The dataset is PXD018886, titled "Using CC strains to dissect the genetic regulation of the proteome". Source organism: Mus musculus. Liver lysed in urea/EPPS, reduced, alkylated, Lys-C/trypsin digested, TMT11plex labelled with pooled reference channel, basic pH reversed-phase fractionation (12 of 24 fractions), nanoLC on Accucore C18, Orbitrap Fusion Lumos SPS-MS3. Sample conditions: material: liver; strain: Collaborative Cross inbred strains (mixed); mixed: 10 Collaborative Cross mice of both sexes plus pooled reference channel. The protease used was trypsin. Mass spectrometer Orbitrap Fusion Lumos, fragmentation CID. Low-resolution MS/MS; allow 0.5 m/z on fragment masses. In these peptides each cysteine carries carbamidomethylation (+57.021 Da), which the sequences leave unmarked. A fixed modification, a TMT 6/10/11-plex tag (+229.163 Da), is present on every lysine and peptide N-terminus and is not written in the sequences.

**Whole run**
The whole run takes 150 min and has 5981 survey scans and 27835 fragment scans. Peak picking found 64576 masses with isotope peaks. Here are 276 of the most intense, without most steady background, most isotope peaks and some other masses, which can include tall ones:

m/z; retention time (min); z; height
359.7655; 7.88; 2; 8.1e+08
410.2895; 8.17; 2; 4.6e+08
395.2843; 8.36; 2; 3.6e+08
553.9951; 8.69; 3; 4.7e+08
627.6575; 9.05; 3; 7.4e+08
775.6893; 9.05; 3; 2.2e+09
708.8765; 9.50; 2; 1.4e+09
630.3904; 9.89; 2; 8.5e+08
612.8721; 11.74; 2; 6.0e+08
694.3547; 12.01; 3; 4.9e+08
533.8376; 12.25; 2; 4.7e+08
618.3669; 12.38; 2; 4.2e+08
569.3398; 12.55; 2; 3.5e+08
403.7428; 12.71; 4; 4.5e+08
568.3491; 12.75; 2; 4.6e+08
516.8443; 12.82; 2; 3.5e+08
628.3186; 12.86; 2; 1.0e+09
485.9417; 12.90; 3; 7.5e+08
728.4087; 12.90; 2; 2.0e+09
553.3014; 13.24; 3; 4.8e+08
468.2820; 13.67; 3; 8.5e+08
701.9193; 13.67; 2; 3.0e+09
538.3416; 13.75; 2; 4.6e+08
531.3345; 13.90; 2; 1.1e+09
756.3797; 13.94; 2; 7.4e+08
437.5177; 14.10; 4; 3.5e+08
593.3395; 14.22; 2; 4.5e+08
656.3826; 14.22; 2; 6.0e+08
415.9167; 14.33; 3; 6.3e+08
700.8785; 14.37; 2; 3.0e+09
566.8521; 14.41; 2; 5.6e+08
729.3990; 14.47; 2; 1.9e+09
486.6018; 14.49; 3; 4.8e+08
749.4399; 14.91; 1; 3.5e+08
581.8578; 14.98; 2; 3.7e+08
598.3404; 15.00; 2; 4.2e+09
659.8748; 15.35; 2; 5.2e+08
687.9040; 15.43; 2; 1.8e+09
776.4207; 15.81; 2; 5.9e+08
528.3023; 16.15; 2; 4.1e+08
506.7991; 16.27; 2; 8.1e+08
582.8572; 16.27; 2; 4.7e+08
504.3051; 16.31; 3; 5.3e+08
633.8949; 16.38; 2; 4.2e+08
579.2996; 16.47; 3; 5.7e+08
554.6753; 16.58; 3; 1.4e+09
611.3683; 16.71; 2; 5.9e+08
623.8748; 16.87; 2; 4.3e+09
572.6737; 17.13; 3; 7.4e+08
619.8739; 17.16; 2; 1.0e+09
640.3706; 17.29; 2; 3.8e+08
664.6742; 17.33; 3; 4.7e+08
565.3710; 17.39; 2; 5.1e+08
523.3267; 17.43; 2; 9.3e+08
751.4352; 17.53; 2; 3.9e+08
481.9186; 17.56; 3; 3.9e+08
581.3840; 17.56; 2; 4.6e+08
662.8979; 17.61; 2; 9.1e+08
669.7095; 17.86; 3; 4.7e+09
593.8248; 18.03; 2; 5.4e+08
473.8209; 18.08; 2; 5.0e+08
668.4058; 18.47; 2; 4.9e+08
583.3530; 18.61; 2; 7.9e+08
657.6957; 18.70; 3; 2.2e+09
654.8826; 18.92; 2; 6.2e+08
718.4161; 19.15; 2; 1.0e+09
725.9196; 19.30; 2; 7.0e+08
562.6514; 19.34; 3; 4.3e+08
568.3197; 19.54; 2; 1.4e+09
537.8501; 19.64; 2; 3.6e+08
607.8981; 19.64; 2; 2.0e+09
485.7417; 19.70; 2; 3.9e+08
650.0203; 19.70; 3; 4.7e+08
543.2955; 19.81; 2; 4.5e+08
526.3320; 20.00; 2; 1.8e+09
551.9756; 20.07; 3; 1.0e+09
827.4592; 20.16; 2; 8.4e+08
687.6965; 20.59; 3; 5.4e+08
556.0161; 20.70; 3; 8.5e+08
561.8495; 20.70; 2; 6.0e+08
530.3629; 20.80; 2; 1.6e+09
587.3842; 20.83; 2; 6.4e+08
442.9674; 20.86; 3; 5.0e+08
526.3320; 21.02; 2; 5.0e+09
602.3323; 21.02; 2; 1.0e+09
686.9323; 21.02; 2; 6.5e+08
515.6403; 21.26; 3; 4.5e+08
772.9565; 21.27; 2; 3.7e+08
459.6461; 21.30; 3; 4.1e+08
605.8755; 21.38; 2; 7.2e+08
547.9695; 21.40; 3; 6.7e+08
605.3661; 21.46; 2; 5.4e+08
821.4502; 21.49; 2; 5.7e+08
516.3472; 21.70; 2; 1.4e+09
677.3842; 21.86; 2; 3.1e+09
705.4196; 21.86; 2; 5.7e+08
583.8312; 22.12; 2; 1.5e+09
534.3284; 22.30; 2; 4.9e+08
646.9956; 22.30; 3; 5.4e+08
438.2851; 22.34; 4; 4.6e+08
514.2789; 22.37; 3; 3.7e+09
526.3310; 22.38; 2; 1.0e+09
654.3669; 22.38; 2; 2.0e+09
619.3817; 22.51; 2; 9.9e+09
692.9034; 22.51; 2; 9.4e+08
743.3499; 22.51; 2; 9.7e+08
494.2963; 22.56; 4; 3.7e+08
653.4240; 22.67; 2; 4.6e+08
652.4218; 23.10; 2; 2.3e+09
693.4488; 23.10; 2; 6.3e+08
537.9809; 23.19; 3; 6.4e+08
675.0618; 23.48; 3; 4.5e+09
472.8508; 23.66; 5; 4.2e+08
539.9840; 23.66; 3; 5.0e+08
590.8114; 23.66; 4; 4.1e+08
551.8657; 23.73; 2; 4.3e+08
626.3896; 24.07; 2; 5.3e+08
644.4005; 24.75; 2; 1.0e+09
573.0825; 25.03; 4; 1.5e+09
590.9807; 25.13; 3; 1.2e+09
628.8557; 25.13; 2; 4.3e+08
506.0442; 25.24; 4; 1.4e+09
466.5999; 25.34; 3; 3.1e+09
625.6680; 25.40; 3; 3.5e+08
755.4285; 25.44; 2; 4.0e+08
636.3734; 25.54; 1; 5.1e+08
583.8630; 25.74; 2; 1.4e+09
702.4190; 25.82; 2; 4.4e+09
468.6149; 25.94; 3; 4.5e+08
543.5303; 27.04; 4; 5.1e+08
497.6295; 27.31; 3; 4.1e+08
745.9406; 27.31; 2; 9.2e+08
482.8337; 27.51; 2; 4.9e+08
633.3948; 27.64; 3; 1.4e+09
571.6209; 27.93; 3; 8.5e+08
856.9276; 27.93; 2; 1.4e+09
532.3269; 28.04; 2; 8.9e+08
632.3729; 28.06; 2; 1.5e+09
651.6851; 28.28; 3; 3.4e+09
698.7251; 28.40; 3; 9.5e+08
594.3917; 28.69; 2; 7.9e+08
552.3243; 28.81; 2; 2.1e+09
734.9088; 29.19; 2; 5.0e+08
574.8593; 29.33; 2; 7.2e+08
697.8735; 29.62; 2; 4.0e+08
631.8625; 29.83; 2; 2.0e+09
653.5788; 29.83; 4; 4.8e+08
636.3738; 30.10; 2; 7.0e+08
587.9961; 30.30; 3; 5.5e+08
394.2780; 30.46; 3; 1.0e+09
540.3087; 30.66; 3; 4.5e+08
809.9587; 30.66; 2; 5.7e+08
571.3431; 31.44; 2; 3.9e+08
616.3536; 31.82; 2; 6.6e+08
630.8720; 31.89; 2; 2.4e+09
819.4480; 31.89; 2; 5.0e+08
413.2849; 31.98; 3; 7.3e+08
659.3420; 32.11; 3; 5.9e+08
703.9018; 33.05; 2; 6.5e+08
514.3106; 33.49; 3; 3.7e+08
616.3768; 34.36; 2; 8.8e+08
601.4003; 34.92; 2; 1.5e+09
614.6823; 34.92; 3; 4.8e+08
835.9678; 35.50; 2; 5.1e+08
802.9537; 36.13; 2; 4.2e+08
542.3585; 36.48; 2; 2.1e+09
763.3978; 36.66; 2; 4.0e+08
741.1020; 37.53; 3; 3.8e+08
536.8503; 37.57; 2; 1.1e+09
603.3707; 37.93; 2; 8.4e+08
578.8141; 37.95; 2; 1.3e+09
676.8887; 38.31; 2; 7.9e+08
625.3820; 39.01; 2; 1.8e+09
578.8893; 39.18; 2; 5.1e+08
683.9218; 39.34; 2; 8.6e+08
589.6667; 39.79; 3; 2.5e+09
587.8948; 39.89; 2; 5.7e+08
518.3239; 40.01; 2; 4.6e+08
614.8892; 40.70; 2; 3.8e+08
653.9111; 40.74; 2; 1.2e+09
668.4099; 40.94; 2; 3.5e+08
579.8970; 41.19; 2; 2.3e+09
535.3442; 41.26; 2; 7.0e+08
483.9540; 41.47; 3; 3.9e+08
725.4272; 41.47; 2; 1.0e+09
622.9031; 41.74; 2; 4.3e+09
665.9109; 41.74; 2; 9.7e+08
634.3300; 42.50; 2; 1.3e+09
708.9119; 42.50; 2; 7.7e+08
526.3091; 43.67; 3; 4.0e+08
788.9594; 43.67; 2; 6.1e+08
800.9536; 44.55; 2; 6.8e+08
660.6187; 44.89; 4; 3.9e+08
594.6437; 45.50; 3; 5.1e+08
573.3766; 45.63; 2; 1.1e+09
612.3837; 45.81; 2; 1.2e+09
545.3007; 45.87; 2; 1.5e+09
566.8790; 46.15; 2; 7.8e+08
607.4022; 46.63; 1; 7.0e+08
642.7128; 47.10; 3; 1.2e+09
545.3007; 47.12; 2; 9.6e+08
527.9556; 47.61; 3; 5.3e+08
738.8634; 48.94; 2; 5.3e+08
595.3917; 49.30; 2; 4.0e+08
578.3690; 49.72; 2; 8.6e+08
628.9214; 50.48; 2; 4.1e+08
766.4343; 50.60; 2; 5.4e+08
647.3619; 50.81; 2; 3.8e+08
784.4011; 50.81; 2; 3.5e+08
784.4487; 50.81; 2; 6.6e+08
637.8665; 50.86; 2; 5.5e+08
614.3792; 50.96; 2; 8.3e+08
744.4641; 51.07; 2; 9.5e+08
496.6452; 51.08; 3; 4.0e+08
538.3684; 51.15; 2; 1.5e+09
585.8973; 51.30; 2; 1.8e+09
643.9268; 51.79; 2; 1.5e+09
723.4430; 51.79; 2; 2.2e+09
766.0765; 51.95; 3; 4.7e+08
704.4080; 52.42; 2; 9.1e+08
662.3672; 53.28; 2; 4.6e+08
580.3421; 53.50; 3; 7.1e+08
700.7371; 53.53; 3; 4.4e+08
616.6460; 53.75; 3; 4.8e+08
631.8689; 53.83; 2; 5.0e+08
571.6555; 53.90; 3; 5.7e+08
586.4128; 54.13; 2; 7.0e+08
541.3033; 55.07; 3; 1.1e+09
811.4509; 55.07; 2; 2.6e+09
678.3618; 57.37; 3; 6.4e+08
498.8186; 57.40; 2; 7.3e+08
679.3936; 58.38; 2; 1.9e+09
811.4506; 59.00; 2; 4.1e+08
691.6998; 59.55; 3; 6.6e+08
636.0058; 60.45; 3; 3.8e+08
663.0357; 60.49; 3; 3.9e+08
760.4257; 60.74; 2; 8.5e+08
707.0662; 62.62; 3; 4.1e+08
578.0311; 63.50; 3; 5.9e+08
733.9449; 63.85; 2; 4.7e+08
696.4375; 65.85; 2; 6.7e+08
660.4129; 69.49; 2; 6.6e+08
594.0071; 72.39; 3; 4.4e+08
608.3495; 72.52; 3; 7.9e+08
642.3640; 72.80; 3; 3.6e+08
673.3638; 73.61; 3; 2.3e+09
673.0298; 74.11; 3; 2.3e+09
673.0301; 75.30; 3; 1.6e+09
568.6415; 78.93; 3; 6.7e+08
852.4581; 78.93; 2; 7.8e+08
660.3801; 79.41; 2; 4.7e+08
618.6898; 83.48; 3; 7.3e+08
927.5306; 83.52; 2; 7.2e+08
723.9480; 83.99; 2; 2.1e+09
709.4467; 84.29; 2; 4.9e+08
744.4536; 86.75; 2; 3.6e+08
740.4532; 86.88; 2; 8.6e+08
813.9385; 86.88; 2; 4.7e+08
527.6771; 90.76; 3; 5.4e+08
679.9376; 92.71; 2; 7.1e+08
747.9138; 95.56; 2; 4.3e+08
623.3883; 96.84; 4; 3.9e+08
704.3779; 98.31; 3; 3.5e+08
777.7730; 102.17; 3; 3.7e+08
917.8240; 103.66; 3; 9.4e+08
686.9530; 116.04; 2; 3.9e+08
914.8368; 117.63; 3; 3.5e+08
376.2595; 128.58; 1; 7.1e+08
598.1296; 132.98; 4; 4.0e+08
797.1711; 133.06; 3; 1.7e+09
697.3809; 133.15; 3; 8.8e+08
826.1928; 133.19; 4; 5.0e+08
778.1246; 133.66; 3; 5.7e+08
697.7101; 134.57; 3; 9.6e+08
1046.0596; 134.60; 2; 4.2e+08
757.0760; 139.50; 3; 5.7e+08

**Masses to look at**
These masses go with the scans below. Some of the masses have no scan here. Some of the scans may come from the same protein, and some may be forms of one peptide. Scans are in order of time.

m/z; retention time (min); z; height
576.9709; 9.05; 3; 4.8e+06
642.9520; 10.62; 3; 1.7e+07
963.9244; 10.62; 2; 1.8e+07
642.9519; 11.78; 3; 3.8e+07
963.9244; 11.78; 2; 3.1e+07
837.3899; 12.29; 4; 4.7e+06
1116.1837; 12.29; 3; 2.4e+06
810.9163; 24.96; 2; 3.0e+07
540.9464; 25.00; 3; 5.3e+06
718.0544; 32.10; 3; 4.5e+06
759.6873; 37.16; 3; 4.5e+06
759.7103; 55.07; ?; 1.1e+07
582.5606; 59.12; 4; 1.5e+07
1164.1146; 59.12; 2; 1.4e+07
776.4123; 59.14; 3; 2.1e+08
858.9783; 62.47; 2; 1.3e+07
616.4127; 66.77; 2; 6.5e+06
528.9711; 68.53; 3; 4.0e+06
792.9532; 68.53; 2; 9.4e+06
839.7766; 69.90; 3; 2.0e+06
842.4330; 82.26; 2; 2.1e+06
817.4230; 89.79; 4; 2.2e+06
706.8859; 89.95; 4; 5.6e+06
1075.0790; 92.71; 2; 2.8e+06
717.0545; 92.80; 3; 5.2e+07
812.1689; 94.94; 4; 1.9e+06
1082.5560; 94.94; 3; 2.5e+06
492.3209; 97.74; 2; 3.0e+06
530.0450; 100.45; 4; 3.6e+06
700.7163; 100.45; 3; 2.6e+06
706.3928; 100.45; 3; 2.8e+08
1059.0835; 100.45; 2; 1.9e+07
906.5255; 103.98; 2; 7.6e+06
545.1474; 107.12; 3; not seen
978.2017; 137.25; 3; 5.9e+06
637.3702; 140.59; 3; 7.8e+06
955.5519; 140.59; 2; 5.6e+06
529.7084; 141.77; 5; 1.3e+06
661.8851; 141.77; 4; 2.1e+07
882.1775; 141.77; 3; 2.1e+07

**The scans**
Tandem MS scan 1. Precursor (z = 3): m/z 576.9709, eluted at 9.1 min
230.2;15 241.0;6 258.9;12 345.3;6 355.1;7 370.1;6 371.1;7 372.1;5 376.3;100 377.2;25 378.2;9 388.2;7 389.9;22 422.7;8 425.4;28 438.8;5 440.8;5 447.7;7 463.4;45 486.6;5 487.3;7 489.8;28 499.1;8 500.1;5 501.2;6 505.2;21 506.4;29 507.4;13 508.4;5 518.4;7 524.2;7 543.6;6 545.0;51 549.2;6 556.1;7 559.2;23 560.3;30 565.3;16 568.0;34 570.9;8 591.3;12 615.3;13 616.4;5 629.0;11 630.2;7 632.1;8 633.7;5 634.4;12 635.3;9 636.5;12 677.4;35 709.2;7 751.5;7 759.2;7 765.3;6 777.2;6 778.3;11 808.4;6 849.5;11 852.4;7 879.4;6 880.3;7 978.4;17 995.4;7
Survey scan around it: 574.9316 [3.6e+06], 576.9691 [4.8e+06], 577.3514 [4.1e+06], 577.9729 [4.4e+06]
Possible peptides:
1) SAVQYAECQSK - 0.99
Protein: Beta-mannosidase (Manba, Q8K2I4)
Peak labels: y1 (376.3), y2 (463.4), y3 (591.3), y4 (751.5), y5 (880.3), y5++ (440.8), b2 (388.2), b3 (487.3), b4 (615.3), b5 (778.3), b5++ (389.9), b6 (849.5), b6++ (425.4), b7 (978.4), b7++ (489.8), b10++ (677.4), y1 iso1 (377.2), b4 iso1 (616.4)

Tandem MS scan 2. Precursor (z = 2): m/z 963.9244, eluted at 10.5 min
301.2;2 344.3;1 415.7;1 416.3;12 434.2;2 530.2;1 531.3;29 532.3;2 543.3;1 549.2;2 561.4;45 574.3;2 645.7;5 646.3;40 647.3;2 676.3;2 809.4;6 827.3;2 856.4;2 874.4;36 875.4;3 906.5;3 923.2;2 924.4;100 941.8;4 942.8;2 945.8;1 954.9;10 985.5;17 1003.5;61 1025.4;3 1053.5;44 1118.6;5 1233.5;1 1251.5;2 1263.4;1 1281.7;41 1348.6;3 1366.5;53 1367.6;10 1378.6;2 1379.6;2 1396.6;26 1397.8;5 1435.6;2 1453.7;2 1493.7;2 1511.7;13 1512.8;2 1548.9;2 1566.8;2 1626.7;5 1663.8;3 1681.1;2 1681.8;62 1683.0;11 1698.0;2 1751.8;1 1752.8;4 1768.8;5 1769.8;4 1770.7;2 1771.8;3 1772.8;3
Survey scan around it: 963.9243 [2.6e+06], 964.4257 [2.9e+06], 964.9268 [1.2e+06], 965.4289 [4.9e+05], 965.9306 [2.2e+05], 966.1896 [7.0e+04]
Possible peptides:
1) ADDDYDEPTDSLDAR - 0.99
Protein: Fibrinogen beta chain (Fgb, Q8K0E8)
Peak labels: y5 (561.4), y6 (676.3), y8 (874.4), y9 (1003.5), y10 (1118.6), y11 (1281.7), y12 (1396.6), y13 (1511.7), y14 (1626.7), b1 (301.2), b2 (416.3), b3 (531.3), b4 (646.3), b5 (809.4), b6 (924.4), b7 (1053.5), b9 (1251.5), b10 (1366.5), b11 (1453.7), b12 (1566.8), b13 (1681.8), b14 (1752.8), y9-H2O (985.5), y12-H2O (1378.6), y13-H2O (1493.7), b6-H2O (906.5), b9-H2O (1233.5), b10-H2O (1348.6), b11-H2O (1435.6), b13-H2O (1663.8), a7 (1025.4), p-H2O++ (954.9), b3 iso1 (532.3), b4 iso1 (647.3), y8 iso1 (875.4), b10 iso1 (1367.6), y12 iso1 (1397.8), y13 iso1 (1512.8)

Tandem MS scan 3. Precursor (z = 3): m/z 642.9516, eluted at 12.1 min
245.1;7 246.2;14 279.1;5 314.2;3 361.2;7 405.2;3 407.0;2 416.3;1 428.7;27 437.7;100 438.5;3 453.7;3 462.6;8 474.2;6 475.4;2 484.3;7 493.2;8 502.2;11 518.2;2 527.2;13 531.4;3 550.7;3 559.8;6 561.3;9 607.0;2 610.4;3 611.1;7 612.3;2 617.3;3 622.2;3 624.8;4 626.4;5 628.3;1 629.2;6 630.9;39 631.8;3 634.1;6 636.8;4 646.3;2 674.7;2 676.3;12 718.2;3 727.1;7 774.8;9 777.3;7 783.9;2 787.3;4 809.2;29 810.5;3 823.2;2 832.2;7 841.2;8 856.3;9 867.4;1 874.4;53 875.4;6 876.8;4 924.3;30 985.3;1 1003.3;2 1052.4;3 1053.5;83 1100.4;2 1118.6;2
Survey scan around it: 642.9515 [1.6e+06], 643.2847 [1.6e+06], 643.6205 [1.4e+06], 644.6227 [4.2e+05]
The same neutral mass as scan 2, in a different charge state, but 2 min later. The peaks in common include that scan's b4, b5, b6, b7, y5, y6 and y8.
Possible peptides:
1) ADDDYDEPTDSLDAR - 0.99
Protein: Fibrinogen beta chain (Fgb, Q8K0E8)
Peak labels: y2 (246.2), y3 (361.2), y4 (474.2), y5 (561.3), y6 (676.3), y7 (777.3), y8 (874.4), y8++ (437.7), y9++ (502.2), y10++ (559.8), b4 (646.3), b5 (809.2), b6 (924.3), b7 (1053.5), b7++ (527.2), b12++ (783.9), y8-H2O (856.3), y8-H2O++ (428.7), y9-H2O++ (493.2), b7-H2O++ (518.2), b9-H2O++ (617.3), b11-H2O++ (718.2), b12-H2O++ (774.8), y4 iso1 (475.4), y8 iso1 (875.4)

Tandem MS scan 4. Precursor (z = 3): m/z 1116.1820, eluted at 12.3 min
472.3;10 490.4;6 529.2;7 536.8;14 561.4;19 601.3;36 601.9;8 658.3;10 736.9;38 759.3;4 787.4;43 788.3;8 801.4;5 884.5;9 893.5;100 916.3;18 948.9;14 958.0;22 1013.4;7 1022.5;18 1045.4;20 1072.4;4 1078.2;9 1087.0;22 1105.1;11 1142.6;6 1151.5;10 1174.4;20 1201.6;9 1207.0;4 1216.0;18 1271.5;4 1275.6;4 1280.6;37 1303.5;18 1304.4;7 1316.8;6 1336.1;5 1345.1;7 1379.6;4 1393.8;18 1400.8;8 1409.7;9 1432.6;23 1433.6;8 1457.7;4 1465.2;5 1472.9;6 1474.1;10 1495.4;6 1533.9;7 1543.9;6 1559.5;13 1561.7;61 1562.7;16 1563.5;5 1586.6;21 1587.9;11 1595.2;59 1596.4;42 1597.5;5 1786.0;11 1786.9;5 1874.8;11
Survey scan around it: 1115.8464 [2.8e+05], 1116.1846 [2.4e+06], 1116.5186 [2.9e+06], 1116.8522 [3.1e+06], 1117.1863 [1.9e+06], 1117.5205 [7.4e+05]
Possible peptides:
1) GLEEEEEEEEEPSEGVDEERPEAGGK - 0.99
Protein: GRB10-interacting GYF protein 1 (Gigyf1, Q99MR1)
Peak labels: y3 (490.4), y4 (561.4), y8++ (536.8), y9 (1201.6), y9++ (601.3), y10 (1316.8), y12 (1472.9), y12++ (736.9), y13++ (801.4), y15 (1786.0), y15++ (893.5), y16++ (958.0), y17++ (1022.5), y18++ (1087.0), y19++ (1151.5), y20++ (1216.0), y22++ (1345.1), y23++ (1409.7), y24++ (1474.1), b3 (529.2), b4 (658.3), b6 (916.3), b7 (1045.4), b8 (1174.4), b9 (1303.5), b10 (1432.6), b11 (1561.7), b14 (1874.8), b22++ (1393.8), b24++ (1457.7), y15-H2O++ (884.5), y16-H2O++ (948.9), y18-H2O++ (1078.2), y19-H2O++ (1142.6), y22-H2O++ (1336.1), y23-H2O++ (1400.8), y24-H2O++ (1465.2), a5 (759.3), a9 (1275.6), y3-H2O or y7++ (472.3), y6 or b5 (787.4), y21++ or b20++ (1280.6), b9 iso1 (1304.4), b10 iso1 (1433.6), b11 iso1 (1562.7), y15 iso1 (1786.9)

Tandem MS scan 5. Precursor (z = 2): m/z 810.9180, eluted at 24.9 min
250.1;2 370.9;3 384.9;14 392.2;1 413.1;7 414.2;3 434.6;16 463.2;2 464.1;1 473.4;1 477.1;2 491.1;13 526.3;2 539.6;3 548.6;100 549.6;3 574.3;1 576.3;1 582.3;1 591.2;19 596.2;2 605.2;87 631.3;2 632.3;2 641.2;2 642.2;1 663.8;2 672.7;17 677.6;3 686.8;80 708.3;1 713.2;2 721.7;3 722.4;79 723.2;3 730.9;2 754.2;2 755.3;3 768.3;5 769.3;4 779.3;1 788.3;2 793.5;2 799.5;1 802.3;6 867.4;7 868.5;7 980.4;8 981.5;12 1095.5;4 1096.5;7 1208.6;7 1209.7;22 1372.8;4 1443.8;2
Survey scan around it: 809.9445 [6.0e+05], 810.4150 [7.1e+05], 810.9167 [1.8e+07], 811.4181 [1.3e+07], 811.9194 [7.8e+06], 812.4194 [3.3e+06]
Possible peptides:
1) AATTGHVIDIYAC - 0.99
Protein: Protein transport protein Sec23A (Sec23a, Q01405)
Peak labels: y2 (250.1), y3 (413.1), y4 (526.3), y5 (641.2), b4 (574.3), b5 (631.3), b6 (768.3), b6++ (384.9), b7 (867.4), b7++ (434.6), b8 (980.4), b8++ (491.1), b9 (1095.5), b9++ (548.6), b10 (1208.6), b10++ (605.2), b11++ (686.8), b12++ (722.4), y3 iso1 (414.2)

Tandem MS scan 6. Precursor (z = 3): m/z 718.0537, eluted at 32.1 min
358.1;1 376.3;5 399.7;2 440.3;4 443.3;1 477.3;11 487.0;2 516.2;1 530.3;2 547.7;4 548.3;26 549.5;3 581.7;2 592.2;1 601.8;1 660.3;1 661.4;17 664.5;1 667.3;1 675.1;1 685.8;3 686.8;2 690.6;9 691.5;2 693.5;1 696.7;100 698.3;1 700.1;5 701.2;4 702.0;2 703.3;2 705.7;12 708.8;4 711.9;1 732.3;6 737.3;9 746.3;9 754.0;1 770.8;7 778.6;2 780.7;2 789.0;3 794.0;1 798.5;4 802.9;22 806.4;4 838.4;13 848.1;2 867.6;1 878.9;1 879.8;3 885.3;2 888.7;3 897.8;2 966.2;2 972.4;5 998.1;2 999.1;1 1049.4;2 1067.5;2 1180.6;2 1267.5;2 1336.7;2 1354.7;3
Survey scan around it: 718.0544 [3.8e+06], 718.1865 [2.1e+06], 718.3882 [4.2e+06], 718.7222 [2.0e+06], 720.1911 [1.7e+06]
Possible peptides:
1) QSM(+15.99)WTSTISSHLATK - 0.99
Protein: Dihydropteridine reductase (Qdpr, Q8BVI4)
Peak labels: y1 (376.3), y2 (477.3), y3 (548.3), y4 (661.4), y5 (798.5), y7++ (487.0), b5++ (440.3), b7 (1067.5), b8 (1180.6), b10 (1354.7), b11++ (746.3), b12++ (802.9), b13++ (838.4), b8-H2O++ (581.7), b11-H2O++ (737.3), y3 iso1 (549.5)

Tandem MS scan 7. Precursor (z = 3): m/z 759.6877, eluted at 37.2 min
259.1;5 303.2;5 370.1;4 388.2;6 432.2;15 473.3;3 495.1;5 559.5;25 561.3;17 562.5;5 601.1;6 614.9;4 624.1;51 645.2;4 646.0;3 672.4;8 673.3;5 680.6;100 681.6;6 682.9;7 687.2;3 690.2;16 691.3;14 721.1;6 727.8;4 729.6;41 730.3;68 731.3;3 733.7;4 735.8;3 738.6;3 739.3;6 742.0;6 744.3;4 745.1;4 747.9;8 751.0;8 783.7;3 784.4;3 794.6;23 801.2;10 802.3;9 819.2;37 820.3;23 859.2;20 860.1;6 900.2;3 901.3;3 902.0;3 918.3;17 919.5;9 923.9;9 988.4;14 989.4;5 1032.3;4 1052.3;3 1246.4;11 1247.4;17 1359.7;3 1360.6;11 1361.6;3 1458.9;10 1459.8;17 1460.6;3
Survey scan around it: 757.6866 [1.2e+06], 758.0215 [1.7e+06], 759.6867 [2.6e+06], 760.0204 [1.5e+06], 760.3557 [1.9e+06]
Possible peptides:
1) EELEEEEELVEEEEQR - 0.99
Protein: Pleckstrin homology domain-containing family G member 3 (Plekhg3, Q4VAC9)
Peak labels: y2 (303.2), y3 (432.2), y4 (561.3), y5 (690.2), y6 (819.2), y7 (918.3), y10++ (645.2), b3 (601.1), b4 (730.3), b6 (988.4), b8 (1246.4), b8++ (624.1), b9 (1359.7), b9++ (680.6), b10 (1458.9), b10++ (729.6), b11++ (794.6), b13++ (923.9), y6-H2O (801.2), b12++ or b5 (859.2), b4 iso1 (731.3), y6 iso1 (820.3), y7 iso1 (919.5), b6 iso1 (989.4)

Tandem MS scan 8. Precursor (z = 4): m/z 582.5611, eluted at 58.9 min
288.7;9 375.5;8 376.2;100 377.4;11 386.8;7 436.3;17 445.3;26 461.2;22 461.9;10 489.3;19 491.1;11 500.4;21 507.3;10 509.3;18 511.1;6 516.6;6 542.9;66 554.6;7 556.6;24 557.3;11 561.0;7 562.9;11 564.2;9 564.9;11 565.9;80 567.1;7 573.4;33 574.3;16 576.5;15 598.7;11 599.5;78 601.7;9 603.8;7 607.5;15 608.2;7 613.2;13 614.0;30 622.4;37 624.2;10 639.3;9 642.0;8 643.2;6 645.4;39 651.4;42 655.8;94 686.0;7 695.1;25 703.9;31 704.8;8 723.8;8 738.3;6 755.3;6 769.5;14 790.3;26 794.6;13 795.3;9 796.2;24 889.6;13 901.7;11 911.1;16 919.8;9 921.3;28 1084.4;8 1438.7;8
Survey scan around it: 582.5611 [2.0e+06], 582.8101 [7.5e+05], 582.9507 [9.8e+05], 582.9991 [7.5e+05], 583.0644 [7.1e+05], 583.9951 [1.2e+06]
Possible peptides:
1) GGETSEMYLIQPDTSIK - 0.99
Protein: Fibrinogen beta chain (Fgb, Q8K0E8)
Peak labels: y1 (376.2), y2 (489.3), y3 (576.5), y3++ (288.7), y6 (889.6), y7++ (509.3), y8++ (565.9), y9++ (622.4), y10++ (703.9), y11++ (769.5), b6 (790.3), b7 (921.3), b7++ (461.2), b8 (1084.4), b8++ (542.9), b9++ (599.5), b10++ (655.8), b11 (1438.7), b15++ (919.8), y10-H2O++ (695.1), b15-H2O++ (911.1), a3 or y6++ (445.3)

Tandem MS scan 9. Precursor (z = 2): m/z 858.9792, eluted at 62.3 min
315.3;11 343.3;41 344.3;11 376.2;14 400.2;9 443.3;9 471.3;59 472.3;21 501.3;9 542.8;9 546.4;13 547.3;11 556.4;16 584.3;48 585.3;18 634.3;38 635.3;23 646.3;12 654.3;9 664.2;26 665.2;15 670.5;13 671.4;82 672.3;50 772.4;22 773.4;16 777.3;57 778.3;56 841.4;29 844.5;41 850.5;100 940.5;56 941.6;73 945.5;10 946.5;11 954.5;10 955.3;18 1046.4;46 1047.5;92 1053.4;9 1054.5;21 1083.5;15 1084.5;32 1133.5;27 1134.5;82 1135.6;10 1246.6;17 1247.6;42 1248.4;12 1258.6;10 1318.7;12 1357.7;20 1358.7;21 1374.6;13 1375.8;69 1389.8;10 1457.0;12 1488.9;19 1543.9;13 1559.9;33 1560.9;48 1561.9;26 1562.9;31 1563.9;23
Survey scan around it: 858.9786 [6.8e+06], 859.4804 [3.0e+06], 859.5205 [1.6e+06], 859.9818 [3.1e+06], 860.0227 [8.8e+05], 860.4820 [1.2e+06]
Possible peptides:
1) LQLSPWESSVVSR - 0.99
Protein: Ensconsin (Map7, O88735)
Peak labels: y5 (547.3), y6 (634.3), y9 (1046.4), y10 (1133.5), y11 (1246.6), y12 (1374.6), b1 (343.3), b2 (471.3), b3 (584.3), b4 (671.4), b6 (954.5), b7 (1083.5), b4-NH3 (654.3), a1 (315.3), a2 (443.3), a3 (556.4), b2 iso1 (472.3), b3 iso1 (585.3)

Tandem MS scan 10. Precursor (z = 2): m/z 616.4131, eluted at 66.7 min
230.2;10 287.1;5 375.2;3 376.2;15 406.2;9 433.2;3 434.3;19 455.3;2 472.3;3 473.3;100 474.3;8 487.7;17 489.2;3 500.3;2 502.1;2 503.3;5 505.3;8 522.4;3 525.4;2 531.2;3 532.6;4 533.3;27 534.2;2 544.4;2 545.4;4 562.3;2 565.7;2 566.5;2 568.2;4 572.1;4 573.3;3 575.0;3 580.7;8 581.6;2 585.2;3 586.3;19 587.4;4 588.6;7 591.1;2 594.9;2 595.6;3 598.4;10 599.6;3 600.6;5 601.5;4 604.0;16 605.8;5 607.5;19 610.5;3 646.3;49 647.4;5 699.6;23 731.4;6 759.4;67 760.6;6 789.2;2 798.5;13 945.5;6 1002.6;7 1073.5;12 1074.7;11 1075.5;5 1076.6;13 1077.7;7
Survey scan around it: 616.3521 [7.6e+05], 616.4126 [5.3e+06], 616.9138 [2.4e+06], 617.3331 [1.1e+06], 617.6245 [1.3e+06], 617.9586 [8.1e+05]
Possible peptides:
1) GFVLLPK - 0.99
Protein: Coronin-7 (Coro7, Q9D2V7)
Peak labels: y1 (376.2), y2 (473.3), y3 (586.3), y4 (699.6), y5 (798.5), b1 (287.1), b2 (434.3), b3 (533.3), b4 (646.3), b5 (759.4), y2-H2O (455.3), a2 (406.2), a3 (505.3), a5 (731.4), p-H2O++ (607.5), y2 iso1 (474.3), b3 iso1 (534.2), y3 iso1 (587.4), b4 iso1 (647.4), b5 iso1 (760.6)

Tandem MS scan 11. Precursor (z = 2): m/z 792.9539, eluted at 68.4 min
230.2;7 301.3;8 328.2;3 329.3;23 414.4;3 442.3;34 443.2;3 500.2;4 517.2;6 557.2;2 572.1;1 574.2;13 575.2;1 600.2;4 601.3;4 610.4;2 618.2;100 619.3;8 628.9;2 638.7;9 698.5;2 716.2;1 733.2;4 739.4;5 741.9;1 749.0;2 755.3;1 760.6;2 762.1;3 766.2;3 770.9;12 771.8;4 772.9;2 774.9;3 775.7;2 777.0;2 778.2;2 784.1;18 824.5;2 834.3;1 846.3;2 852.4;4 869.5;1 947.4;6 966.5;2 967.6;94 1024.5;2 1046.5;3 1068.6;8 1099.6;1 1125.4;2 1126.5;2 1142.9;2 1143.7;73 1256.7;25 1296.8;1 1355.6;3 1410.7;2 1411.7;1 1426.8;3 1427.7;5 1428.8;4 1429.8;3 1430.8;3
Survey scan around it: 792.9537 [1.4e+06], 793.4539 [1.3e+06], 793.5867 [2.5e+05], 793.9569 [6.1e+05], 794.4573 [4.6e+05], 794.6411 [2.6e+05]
Possible peptides:
1) VLPVTLDTPMNR - 0.99
Protein: Dihydropteridine reductase (Qdpr, Q8BVI4)
Peak labels: y4 (517.2), y5 (618.2), y6 (733.2), y7 (846.3), y8 (947.4), y9 (1046.5), y10 (1143.7), y11 (1256.7), b1 (329.3), b2 (442.3), b4 (638.7), b5 (739.4), b6 (852.4), b7 (967.6), b8 (1068.6), b11 (1410.7), y4-NH3 (500.2), y5-H2O (600.2), a1 (301.3), a2 (414.4), p-H2O++ (784.1), b2 iso1 (443.2), y5 iso1 (619.3), b11 iso1 (1411.7)

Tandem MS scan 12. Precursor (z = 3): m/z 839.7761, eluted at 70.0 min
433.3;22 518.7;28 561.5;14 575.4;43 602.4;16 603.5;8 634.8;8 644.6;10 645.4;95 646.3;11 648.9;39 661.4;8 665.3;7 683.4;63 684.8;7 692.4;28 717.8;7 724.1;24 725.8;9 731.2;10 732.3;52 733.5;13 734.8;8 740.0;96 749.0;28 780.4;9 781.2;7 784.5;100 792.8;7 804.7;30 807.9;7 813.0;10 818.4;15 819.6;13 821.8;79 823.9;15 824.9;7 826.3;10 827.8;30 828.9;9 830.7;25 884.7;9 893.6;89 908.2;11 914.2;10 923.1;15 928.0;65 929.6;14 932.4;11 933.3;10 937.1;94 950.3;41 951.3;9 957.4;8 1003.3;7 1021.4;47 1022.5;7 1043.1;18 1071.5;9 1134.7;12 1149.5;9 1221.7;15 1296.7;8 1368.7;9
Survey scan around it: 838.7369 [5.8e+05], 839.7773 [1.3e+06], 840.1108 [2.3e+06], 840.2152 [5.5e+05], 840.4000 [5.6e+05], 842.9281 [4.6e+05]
Possible peptides:
1) LQGHQDQIFSLAW(+31.99)SPDGK - 0.90
Protein: Coronin-7 (Coro7, Q9D2V7)
Peak labels: y2 (433.3), y4 (645.4), y5 (732.3), y6 (950.3), y7 (1021.4), y8 (1134.7), y9 (1221.7), y10 (1368.7), y10++ (684.8), y17+++ (725.8), b4 (665.3), b7++ (518.7), b8 (1149.5), b8++ (575.4), b9 (1296.7), b9++ (648.9), b10++ (692.4), b11++ (749.0), b12++ (784.5), b13++ (893.6), b14++ (937.1), b16++ (1043.1), b17++ (1071.5), y6-H2O (932.4), y9-H2O++ (602.4), b11-H2O++ (740.0), b14-H2O++ (928.0), y16+++ or b10-H2O++ (683.4), y4 iso1 (646.3), y5 iso1 (733.5), y6 iso1 (951.3), y7 iso1 (1022.5)

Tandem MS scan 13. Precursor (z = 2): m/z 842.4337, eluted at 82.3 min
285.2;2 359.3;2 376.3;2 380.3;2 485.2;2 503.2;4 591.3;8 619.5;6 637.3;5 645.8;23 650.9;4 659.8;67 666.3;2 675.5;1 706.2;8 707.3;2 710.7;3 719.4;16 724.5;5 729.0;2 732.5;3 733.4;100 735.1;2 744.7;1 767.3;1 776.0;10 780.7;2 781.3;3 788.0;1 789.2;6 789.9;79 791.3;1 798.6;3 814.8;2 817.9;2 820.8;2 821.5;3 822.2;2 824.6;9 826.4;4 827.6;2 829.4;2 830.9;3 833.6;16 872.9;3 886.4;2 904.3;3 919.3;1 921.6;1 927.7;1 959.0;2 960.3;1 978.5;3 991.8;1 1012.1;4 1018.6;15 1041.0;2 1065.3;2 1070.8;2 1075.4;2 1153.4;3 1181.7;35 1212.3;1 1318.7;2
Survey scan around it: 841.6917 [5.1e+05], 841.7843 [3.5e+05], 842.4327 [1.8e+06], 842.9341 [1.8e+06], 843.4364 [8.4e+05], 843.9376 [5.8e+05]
Possible peptides:
1) ELFSPTNYHFLS - 0.99
Protein: Beta-mannosidase (Manba, Q8K2I4)
Peak labels: y4 (503.2), y8 (978.5), b3 (619.5), b4 (706.2), b7 (1018.6), b8 (1181.7), b9 (1318.7), b9++ (659.8), b10++ (733.4), b11++ (789.9), b6-H2O (886.4), a3 (591.3), p-H2O++ (833.6), b4 iso1 (707.3)

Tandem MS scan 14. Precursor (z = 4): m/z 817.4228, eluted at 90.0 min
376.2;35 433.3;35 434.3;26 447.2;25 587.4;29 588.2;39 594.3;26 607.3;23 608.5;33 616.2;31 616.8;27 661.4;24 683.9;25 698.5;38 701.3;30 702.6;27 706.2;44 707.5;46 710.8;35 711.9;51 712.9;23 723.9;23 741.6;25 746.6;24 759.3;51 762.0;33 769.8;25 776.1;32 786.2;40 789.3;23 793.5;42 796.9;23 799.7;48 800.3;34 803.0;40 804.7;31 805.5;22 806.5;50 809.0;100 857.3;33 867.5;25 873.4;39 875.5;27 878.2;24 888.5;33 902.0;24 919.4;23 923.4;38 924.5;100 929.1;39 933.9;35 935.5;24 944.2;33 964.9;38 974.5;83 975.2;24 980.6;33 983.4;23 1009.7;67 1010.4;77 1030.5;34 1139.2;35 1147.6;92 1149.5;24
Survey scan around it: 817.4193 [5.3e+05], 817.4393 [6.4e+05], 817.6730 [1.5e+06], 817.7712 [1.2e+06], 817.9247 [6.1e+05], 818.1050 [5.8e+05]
Possible peptides: none found

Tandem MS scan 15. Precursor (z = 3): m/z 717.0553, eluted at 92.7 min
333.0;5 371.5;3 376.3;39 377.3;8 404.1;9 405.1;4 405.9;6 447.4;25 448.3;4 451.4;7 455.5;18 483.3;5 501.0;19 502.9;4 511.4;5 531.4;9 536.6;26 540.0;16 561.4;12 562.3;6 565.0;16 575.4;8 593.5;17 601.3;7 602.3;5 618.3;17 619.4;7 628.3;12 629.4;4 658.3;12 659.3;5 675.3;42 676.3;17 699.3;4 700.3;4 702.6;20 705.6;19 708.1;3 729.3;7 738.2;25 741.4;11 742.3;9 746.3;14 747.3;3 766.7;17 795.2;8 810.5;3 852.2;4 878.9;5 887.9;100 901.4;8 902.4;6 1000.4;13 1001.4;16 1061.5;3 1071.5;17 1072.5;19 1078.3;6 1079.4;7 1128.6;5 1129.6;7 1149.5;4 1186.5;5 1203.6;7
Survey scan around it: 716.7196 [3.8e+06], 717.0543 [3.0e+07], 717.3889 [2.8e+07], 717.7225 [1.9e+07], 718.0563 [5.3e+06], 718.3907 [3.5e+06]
Possible peptides:
1) VDAILCVAGGW(+31.99)AGGNAK - 0.90
Protein: Dihydropteridine reductase (Qdpr, Q8BVI4)
Peak labels: y1 (376.3), y2 (447.4), y3 (561.4), y4 (618.3), y5 (675.3), y6 (746.3), y8++ (511.4), y9 (1078.3), y9++ (540.0), y10 (1149.5), y10++ (575.4), b4 (628.3), b5 (741.4), b6 (901.4), b7 (1000.4), b7++ (501.0), b8 (1071.5), b8++ (536.6), b9 (1128.6), b9++ (565.0), b10++ (593.5), b11++ (702.6), b12++ (738.2), b13++ (766.7), b16++ (887.9), y4-NH3 (601.3), y5-NH3 (658.3), y1 iso1 (377.3), y2 iso1 (448.3), y3 iso1 (562.3), y4 iso1 (619.4), b4 iso1 (629.4), y5-NH3 iso1 (659.3), y5 iso1 (676.3), y6 iso1 (747.3)

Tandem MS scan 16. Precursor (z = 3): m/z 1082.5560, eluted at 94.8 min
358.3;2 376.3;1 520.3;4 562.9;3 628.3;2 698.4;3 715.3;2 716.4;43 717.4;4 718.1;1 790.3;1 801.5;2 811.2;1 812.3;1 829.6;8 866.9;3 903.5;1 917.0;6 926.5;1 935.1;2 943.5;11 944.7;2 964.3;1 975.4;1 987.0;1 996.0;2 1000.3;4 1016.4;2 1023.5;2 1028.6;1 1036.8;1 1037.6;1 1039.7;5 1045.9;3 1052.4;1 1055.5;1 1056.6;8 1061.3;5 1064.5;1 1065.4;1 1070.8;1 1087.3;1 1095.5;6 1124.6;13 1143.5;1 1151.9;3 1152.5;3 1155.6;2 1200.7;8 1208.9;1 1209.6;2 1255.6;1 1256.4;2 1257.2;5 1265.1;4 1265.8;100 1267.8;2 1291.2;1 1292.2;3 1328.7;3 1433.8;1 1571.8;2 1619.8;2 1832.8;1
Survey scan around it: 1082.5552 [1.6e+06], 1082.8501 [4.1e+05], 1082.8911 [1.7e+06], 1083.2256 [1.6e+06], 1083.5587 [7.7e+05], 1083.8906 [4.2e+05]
Possible peptides:
1) QPNENGMSIQNENFEEVINLPVGSK - 0.99
Protein: Ensconsin (Map7, O88735)
Peak labels: y3 (520.3), y5 (716.4), y6 (829.6), y7 (943.5), y8 (1056.6), b7 (1000.3), b9 (1200.7), b10 (1328.7), b12 (1571.8), b14 (1832.8), b14++ (917.0), b16++ (1045.9), b17++ (1095.5), b18++ (1152.5), b20++ (1265.8), y8-NH3 (1039.7), y5 iso1 (717.4), y7 iso1 (944.7)

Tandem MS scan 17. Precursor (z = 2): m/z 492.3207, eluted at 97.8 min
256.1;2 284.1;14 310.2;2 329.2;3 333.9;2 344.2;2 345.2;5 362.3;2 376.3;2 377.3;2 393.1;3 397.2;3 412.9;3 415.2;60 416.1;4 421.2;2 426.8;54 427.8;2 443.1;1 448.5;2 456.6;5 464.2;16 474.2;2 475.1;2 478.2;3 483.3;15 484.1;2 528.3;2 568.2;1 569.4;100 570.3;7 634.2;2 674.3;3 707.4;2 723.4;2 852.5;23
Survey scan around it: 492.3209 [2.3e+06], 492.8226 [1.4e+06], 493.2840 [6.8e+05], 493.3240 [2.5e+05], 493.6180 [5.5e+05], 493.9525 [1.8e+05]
Possible peptides: none found

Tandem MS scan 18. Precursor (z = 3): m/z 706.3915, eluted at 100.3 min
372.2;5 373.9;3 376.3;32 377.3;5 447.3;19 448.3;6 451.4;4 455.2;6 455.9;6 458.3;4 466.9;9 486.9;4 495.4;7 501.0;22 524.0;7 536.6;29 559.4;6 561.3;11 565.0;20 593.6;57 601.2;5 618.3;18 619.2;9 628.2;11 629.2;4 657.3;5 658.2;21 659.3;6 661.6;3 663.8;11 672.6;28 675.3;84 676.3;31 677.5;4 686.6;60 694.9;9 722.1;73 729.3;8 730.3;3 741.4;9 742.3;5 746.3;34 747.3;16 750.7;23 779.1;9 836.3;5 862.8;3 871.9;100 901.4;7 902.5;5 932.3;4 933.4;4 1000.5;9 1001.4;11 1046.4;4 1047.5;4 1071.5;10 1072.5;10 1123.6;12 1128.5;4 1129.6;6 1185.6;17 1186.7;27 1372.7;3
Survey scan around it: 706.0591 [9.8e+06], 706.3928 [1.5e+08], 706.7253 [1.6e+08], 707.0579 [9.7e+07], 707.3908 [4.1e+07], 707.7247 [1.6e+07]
Relative to scan 15, this peptide measures about 31.99 Da lighter. Recurring here: that scan's b9++, b10++, y1, y2, y3, y4, y5 and y6. Moved by the same mass, divided by the ion's charge: scan 15's b11++ to 686.6, b12++ to 722.1, b13++ to 750.7, b16++ to 871.9, y8++ to 495.4.
Possible peptides:
1) VDAILCVAGGWAGGNAK - 0.99
Protein: Dihydropteridine reductase (Qdpr, Q8BVI4)
Peak labels: y1 (376.3), y2 (447.3), y3 (561.3), y4 (618.3), y5 (675.3), y6 (746.3), y6++ (373.9), y7 (932.3), y7++ (466.9), y8++ (495.4), y9 (1046.4), y9++ (524.0), y10++ (559.4), b4 (628.2), b5 (741.4), b6 (901.4), b7 (1000.5), b7++ (501.0), b8 (1071.5), b8++ (536.6), b9 (1128.5), b9++ (565.0), b10 (1185.6), b10++ (593.6), b11++ (686.6), b12++ (722.1), b13++ (750.7), b14++ (779.1), b16++ (871.9), y4-NH3 (601.2), y5-H2O (657.3), y5-NH3 (658.2), y6-NH3 (729.3), y1 iso1 (377.3), y2 iso1 (448.3), y4 iso1 (619.2), b4 iso1 (629.2), y5-NH3 iso1 (659.3), y5 iso1 (676.3), y6-NH3 iso1 (730.3), b5 iso1 (742.3), y6 iso1 (747.3), b6 iso1 (902.5)

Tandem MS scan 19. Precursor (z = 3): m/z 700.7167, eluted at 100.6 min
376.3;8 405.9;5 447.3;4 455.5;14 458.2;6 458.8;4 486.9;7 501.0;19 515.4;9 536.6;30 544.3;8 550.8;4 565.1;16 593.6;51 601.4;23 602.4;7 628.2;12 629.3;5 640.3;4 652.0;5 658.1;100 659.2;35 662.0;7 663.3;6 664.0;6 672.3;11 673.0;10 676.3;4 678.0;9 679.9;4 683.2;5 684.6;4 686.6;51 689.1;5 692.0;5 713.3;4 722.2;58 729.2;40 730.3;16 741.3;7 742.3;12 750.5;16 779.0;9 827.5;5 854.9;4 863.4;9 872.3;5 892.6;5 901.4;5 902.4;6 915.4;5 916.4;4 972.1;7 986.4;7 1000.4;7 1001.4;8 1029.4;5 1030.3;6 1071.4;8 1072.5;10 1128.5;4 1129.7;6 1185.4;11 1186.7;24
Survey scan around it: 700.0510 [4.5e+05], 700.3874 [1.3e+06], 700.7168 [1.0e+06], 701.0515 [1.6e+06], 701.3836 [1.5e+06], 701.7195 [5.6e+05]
Relative to scan 18, the neutral mass is about 17.02 Da lighter. Recurring here: scan 18's b10, b10++, b11++, b12++, b13++, b14++, y1 and y2. Shifted by that mass, divided by the ion's charge: that scan's b16++ to 863.4, y3 to 544.3, y4 to 601.4, y5 to 658.1, y6 to 729.2.
Possible peptides:
1) VDAILCVAGGWAGGN(-17.03)AK - 0.75
Protein: Dihydropteridine reductase (Qdpr, Q8BVI4), if the peptide is right
Peak labels: y1 (376.3), y2 (447.3), y3 (544.3), y4 (601.4), y5 (658.1), y6 (729.2), y7 (915.4), y9 (1029.4), y9++ (515.4), y10++ (550.8), b4 (628.2), b5 (741.3), b6 (901.4), b7 (1000.4), b8 (1071.4), b8++ (536.6), b9 (1128.5), b9++ (565.1), b10 (1185.4), b10++ (593.6), b11++ (686.6), b12++ (722.2), b13++ (750.5), b14++ (779.0), b15++ (827.5), b16++ (863.4), y4 iso1 (602.4), b4 iso1 (629.3), y5 iso1 (659.2), y6 iso1 (730.3)

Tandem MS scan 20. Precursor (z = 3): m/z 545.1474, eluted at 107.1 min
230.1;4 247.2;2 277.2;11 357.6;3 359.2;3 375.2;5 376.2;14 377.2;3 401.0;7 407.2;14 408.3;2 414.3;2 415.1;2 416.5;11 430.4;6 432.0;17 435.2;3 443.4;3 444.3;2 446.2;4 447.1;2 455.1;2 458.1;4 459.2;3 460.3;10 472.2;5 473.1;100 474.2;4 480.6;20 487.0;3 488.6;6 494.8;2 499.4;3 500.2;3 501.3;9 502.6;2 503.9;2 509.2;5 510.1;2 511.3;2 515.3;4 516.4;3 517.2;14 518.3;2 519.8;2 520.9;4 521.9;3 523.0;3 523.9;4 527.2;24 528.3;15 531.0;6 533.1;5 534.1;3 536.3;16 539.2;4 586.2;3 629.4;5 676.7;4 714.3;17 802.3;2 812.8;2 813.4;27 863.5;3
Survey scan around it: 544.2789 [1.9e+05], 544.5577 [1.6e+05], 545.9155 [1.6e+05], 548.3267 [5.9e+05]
Possible peptides: no peptide assigned

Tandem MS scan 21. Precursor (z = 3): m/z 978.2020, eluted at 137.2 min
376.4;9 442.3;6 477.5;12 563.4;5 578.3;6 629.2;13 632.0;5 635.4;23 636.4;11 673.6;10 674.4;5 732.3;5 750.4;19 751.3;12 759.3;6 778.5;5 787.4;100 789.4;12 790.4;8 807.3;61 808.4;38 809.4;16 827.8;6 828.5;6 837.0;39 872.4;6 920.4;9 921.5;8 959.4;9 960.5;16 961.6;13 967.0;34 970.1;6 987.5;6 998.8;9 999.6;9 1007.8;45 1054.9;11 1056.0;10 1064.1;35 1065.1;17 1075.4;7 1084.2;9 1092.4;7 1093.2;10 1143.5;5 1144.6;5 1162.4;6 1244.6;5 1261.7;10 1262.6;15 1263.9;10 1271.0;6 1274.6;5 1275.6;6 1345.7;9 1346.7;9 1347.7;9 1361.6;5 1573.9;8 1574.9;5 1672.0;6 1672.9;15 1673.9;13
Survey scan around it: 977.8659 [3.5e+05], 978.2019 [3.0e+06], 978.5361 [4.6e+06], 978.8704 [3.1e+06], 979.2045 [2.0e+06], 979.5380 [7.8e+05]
Possible peptides:
1) LVSDDLDSSLANLVGNLGIGN(+0.98)GTTK - 0.98
Protein: Phosphatidylinositol-binding clathrin assembly protein (Picalm, Q7M6Y3)
Peak labels: y1 (376.4), y2 (477.5), y3 (578.3), y4 (635.4), y5 (750.4), y6 (807.3), y7 (920.4), y11 (1261.7), b2 (442.3), b5 (759.3), b6 (872.4), b7 (987.5), b10 (1274.6), b11 (1345.7), b11++ (673.6), b13++ (787.4), b14 (1672.0), y6-H2O (789.4), y8-NH3 (960.5), y11-NH3 (1244.6), b9-H2O (1143.5), y4 iso1 (636.4), y6 iso1 (808.4), b11 iso1 (1346.7)

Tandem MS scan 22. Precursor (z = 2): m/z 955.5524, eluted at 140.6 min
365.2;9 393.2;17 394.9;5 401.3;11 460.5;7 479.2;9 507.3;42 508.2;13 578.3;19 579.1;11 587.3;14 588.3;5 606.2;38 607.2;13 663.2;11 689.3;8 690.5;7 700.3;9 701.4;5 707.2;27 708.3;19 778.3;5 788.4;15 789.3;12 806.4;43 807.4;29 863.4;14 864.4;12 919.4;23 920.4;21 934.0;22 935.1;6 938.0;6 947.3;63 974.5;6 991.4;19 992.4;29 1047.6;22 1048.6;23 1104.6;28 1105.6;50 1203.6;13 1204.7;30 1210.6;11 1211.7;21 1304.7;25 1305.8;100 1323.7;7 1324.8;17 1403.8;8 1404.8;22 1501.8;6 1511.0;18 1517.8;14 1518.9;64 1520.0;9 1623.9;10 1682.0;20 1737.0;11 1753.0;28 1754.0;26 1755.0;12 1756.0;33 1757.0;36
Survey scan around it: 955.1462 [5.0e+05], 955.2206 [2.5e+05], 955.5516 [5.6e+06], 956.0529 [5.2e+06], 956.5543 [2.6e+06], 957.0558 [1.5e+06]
Possible peptides:
1) YNVTVIQYIGELLR - 0.99
Protein: Long-chain fatty acid transport protein 2 (Slc27a2, O35488)
Peak labels: y3 (401.3), y5 (587.3), y6 (700.3), y7 (863.4), y8 (991.4), y9 (1104.6), y10 (1203.6), y11 (1304.7), y12 (1403.8), y13 (1517.8), b1 (393.2), b2 (507.3), b3 (606.2), b4 (707.2), b5 (806.4), b6 (919.4), b7 (1047.6), b8 (1210.6), b9 (1323.7), y8-NH3 (974.5), b4-H2O (689.3), b5-H2O (788.4), a1 (365.2), a2 (479.2), a3 (578.3), a5 (778.3), p-NH3++ (947.3), b2 iso1 (508.2), b3 iso1 (607.2), b5 iso1 (807.4)

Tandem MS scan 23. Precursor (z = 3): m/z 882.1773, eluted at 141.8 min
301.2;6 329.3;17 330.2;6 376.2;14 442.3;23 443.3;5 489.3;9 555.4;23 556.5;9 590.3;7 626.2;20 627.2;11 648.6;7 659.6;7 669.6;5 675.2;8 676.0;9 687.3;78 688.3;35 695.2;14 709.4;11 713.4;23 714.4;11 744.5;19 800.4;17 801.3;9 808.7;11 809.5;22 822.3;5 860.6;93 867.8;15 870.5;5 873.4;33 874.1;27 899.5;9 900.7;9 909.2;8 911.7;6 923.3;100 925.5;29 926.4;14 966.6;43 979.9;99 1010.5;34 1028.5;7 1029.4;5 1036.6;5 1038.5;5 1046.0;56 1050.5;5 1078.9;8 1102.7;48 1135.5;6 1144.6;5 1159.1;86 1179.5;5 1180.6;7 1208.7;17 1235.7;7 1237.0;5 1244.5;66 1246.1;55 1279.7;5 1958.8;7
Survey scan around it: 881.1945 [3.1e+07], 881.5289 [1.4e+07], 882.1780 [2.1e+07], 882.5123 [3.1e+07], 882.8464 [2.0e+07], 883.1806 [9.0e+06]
Possible peptides:
1) VLLASPDLQEAVEEVLPTLK plus a sodium ion in place of a proton (+21.982 Da), site not determined - 0.90
Protein: Long-chain fatty acid transport protein 2 (Slc27a2, O35488)
Peak labels: y1 (376.2), y2 (489.3), y3 (590.3), y4 (687.3), y5 (800.4), y6 (899.5), y7 (1028.5), y8 (1179.5), y13++ (860.6), y15++ (966.6), y16++ (1010.5), y17++ (1046.0), y19++ (1159.1), b1 (329.3), b2 (442.3), b3 (555.4), b4 (626.2), b5 (713.4), b7 (925.5), b8 (1038.5), b10++ (648.6), b13++ (808.7), b14++ (873.4), b15++ (923.3), b16++ (979.9), b18++ (1078.9), y17-H2O++ (1036.6), a1 (301.2), b2 iso1 (443.3), b3 iso1 (556.5), b4 iso1 (627.2), y4 iso1 (688.3), b5 iso1 (714.4), y5 iso1 (801.3), b7 iso1 (926.4), y7 iso1 (1029.4)

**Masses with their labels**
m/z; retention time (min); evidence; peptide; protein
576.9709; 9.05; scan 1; SAVQYAECQSK; Manba
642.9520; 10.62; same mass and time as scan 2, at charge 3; ADDDYDEPTDSLDAR; Fgb
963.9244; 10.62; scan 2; ADDDYDEPTDSLDAR; Fgb
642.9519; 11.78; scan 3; ADDDYDEPTDSLDAR; Fgb
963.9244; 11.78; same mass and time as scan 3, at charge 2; ADDDYDEPTDSLDAR; Fgb
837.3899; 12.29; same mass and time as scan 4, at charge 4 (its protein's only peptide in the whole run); GLEEEEEEEEEPSEGVDEERPEAGGK; Gigyf1 (rests on one peptide)
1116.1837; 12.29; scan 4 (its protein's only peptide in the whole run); GLEEEEEEEEEPSEGVDEERPEAGGK; Gigyf1 (rests on one peptide)
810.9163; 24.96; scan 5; AATTGHVIDIYAC; Sec23a
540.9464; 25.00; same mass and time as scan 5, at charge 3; AATTGHVIDIYAC; Sec23a
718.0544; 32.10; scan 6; QSM(+15.99)WTSTISSHLATK; Qdpr
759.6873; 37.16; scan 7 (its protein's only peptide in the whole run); EELEEEEELVEEEEQR; Plekhg3 (rests on one peptide)
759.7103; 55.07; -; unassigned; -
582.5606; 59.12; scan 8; GGETSEMYLIQPDTSIK; Fgb
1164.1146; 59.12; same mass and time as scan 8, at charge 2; GGETSEMYLIQPDTSIK; Fgb
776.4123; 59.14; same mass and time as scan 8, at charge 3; GGETSEMYLIQPDTSIK; Fgb
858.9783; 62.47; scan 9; LQLSPWESSVVSR; Map7
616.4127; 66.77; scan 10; GFVLLPK; Coro7
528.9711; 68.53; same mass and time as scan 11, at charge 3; VLPVTLDTPMNR; Qdpr
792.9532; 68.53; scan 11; VLPVTLDTPMNR; Qdpr
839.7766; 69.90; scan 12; LQGHQDQIFSLAW(+31.99)SPDGK; Coro7
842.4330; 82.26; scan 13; ELFSPTNYHFLS; Manba
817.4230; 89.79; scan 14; unassigned; -
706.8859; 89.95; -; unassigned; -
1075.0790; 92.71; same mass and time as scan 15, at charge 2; VDAILCVAGGW(+31.99)AGGNAK; Qdpr
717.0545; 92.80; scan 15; VDAILCVAGGW(+31.99)AGGNAK; Qdpr
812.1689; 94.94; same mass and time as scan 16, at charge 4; QPNENGMSIQNENFEEVINLPVGSK; Map7
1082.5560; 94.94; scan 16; QPNENGMSIQNENFEEVINLPVGSK; Map7
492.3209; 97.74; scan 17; unassigned; -
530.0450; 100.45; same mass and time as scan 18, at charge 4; VDAILCVAGGWAGGNAK; Qdpr
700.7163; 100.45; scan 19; VDAILCVAGGWAGGN(-17.03)AK (uncertain); Qdpr, if the peptide is right
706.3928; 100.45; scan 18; VDAILCVAGGWAGGNAK; Qdpr
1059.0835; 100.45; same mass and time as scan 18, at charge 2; VDAILCVAGGWAGGNAK; Qdpr
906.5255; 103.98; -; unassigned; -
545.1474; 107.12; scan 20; unassigned; -
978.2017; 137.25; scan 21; LVSDDLDSSLANLVGNLGIGN(+0.98)GTTK; Picalm
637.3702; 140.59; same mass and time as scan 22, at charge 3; YNVTVIQYIGELLR; Slc27a2
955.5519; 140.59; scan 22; YNVTVIQYIGELLR; Slc27a2
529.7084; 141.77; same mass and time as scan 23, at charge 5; VLLASPDLQEAVEEVLPTLK with a sodium ion in place of a proton (+21.982 Da) (unlocalised); Slc27a2
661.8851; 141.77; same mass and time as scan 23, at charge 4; VLLASPDLQEAVEEVLPTLK + a sodium ion in place of a proton (+21.982 Da) (site open); Slc27a2
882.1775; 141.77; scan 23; VLLASPDLQEAVEEVLPTLK with a sodium ion in place of a proton (+21.982 Da); the site is not settled; Slc27a2

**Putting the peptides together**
- Scans 1 and 13: 2 peptides of Beta-mannosidase (Manba, Q8K2I4). These scans cover residues 146-156 and 780-791 of its 879 residues.
- Scans 2, 3 and 8: 2 peptides of Fibrinogen beta chain (Fgb, Q8K0E8). These scans cover residues 20-34 and 238-254 of its 481 residues.
- Scans 6, 11, 15 and 18: 3 peptides of Dihydropteridine reductase (Qdpr, Q8BVI4). These scans cover residues 77-93, 107-121 and 177-188 of its 241 residues. Scan 19 may belong here too.
- Scans 9 and 16: 2 peptides of Ensconsin (Map7, O88735). These scans cover residues 216-228 and 661-685 of its 730 residues.
- Scans 10 and 12: 2 peptides of Coronin-7 (Coro7, Q9D2V7). These scans cover residues 630-647 and 778-784 of its 922 residues.
- Scans 22 and 23: 2 peptides of Long-chain fatty acid transport protein 2 (Slc27a2, O35488). These scans cover residues 154-173 and 304-317 of its 620 residues.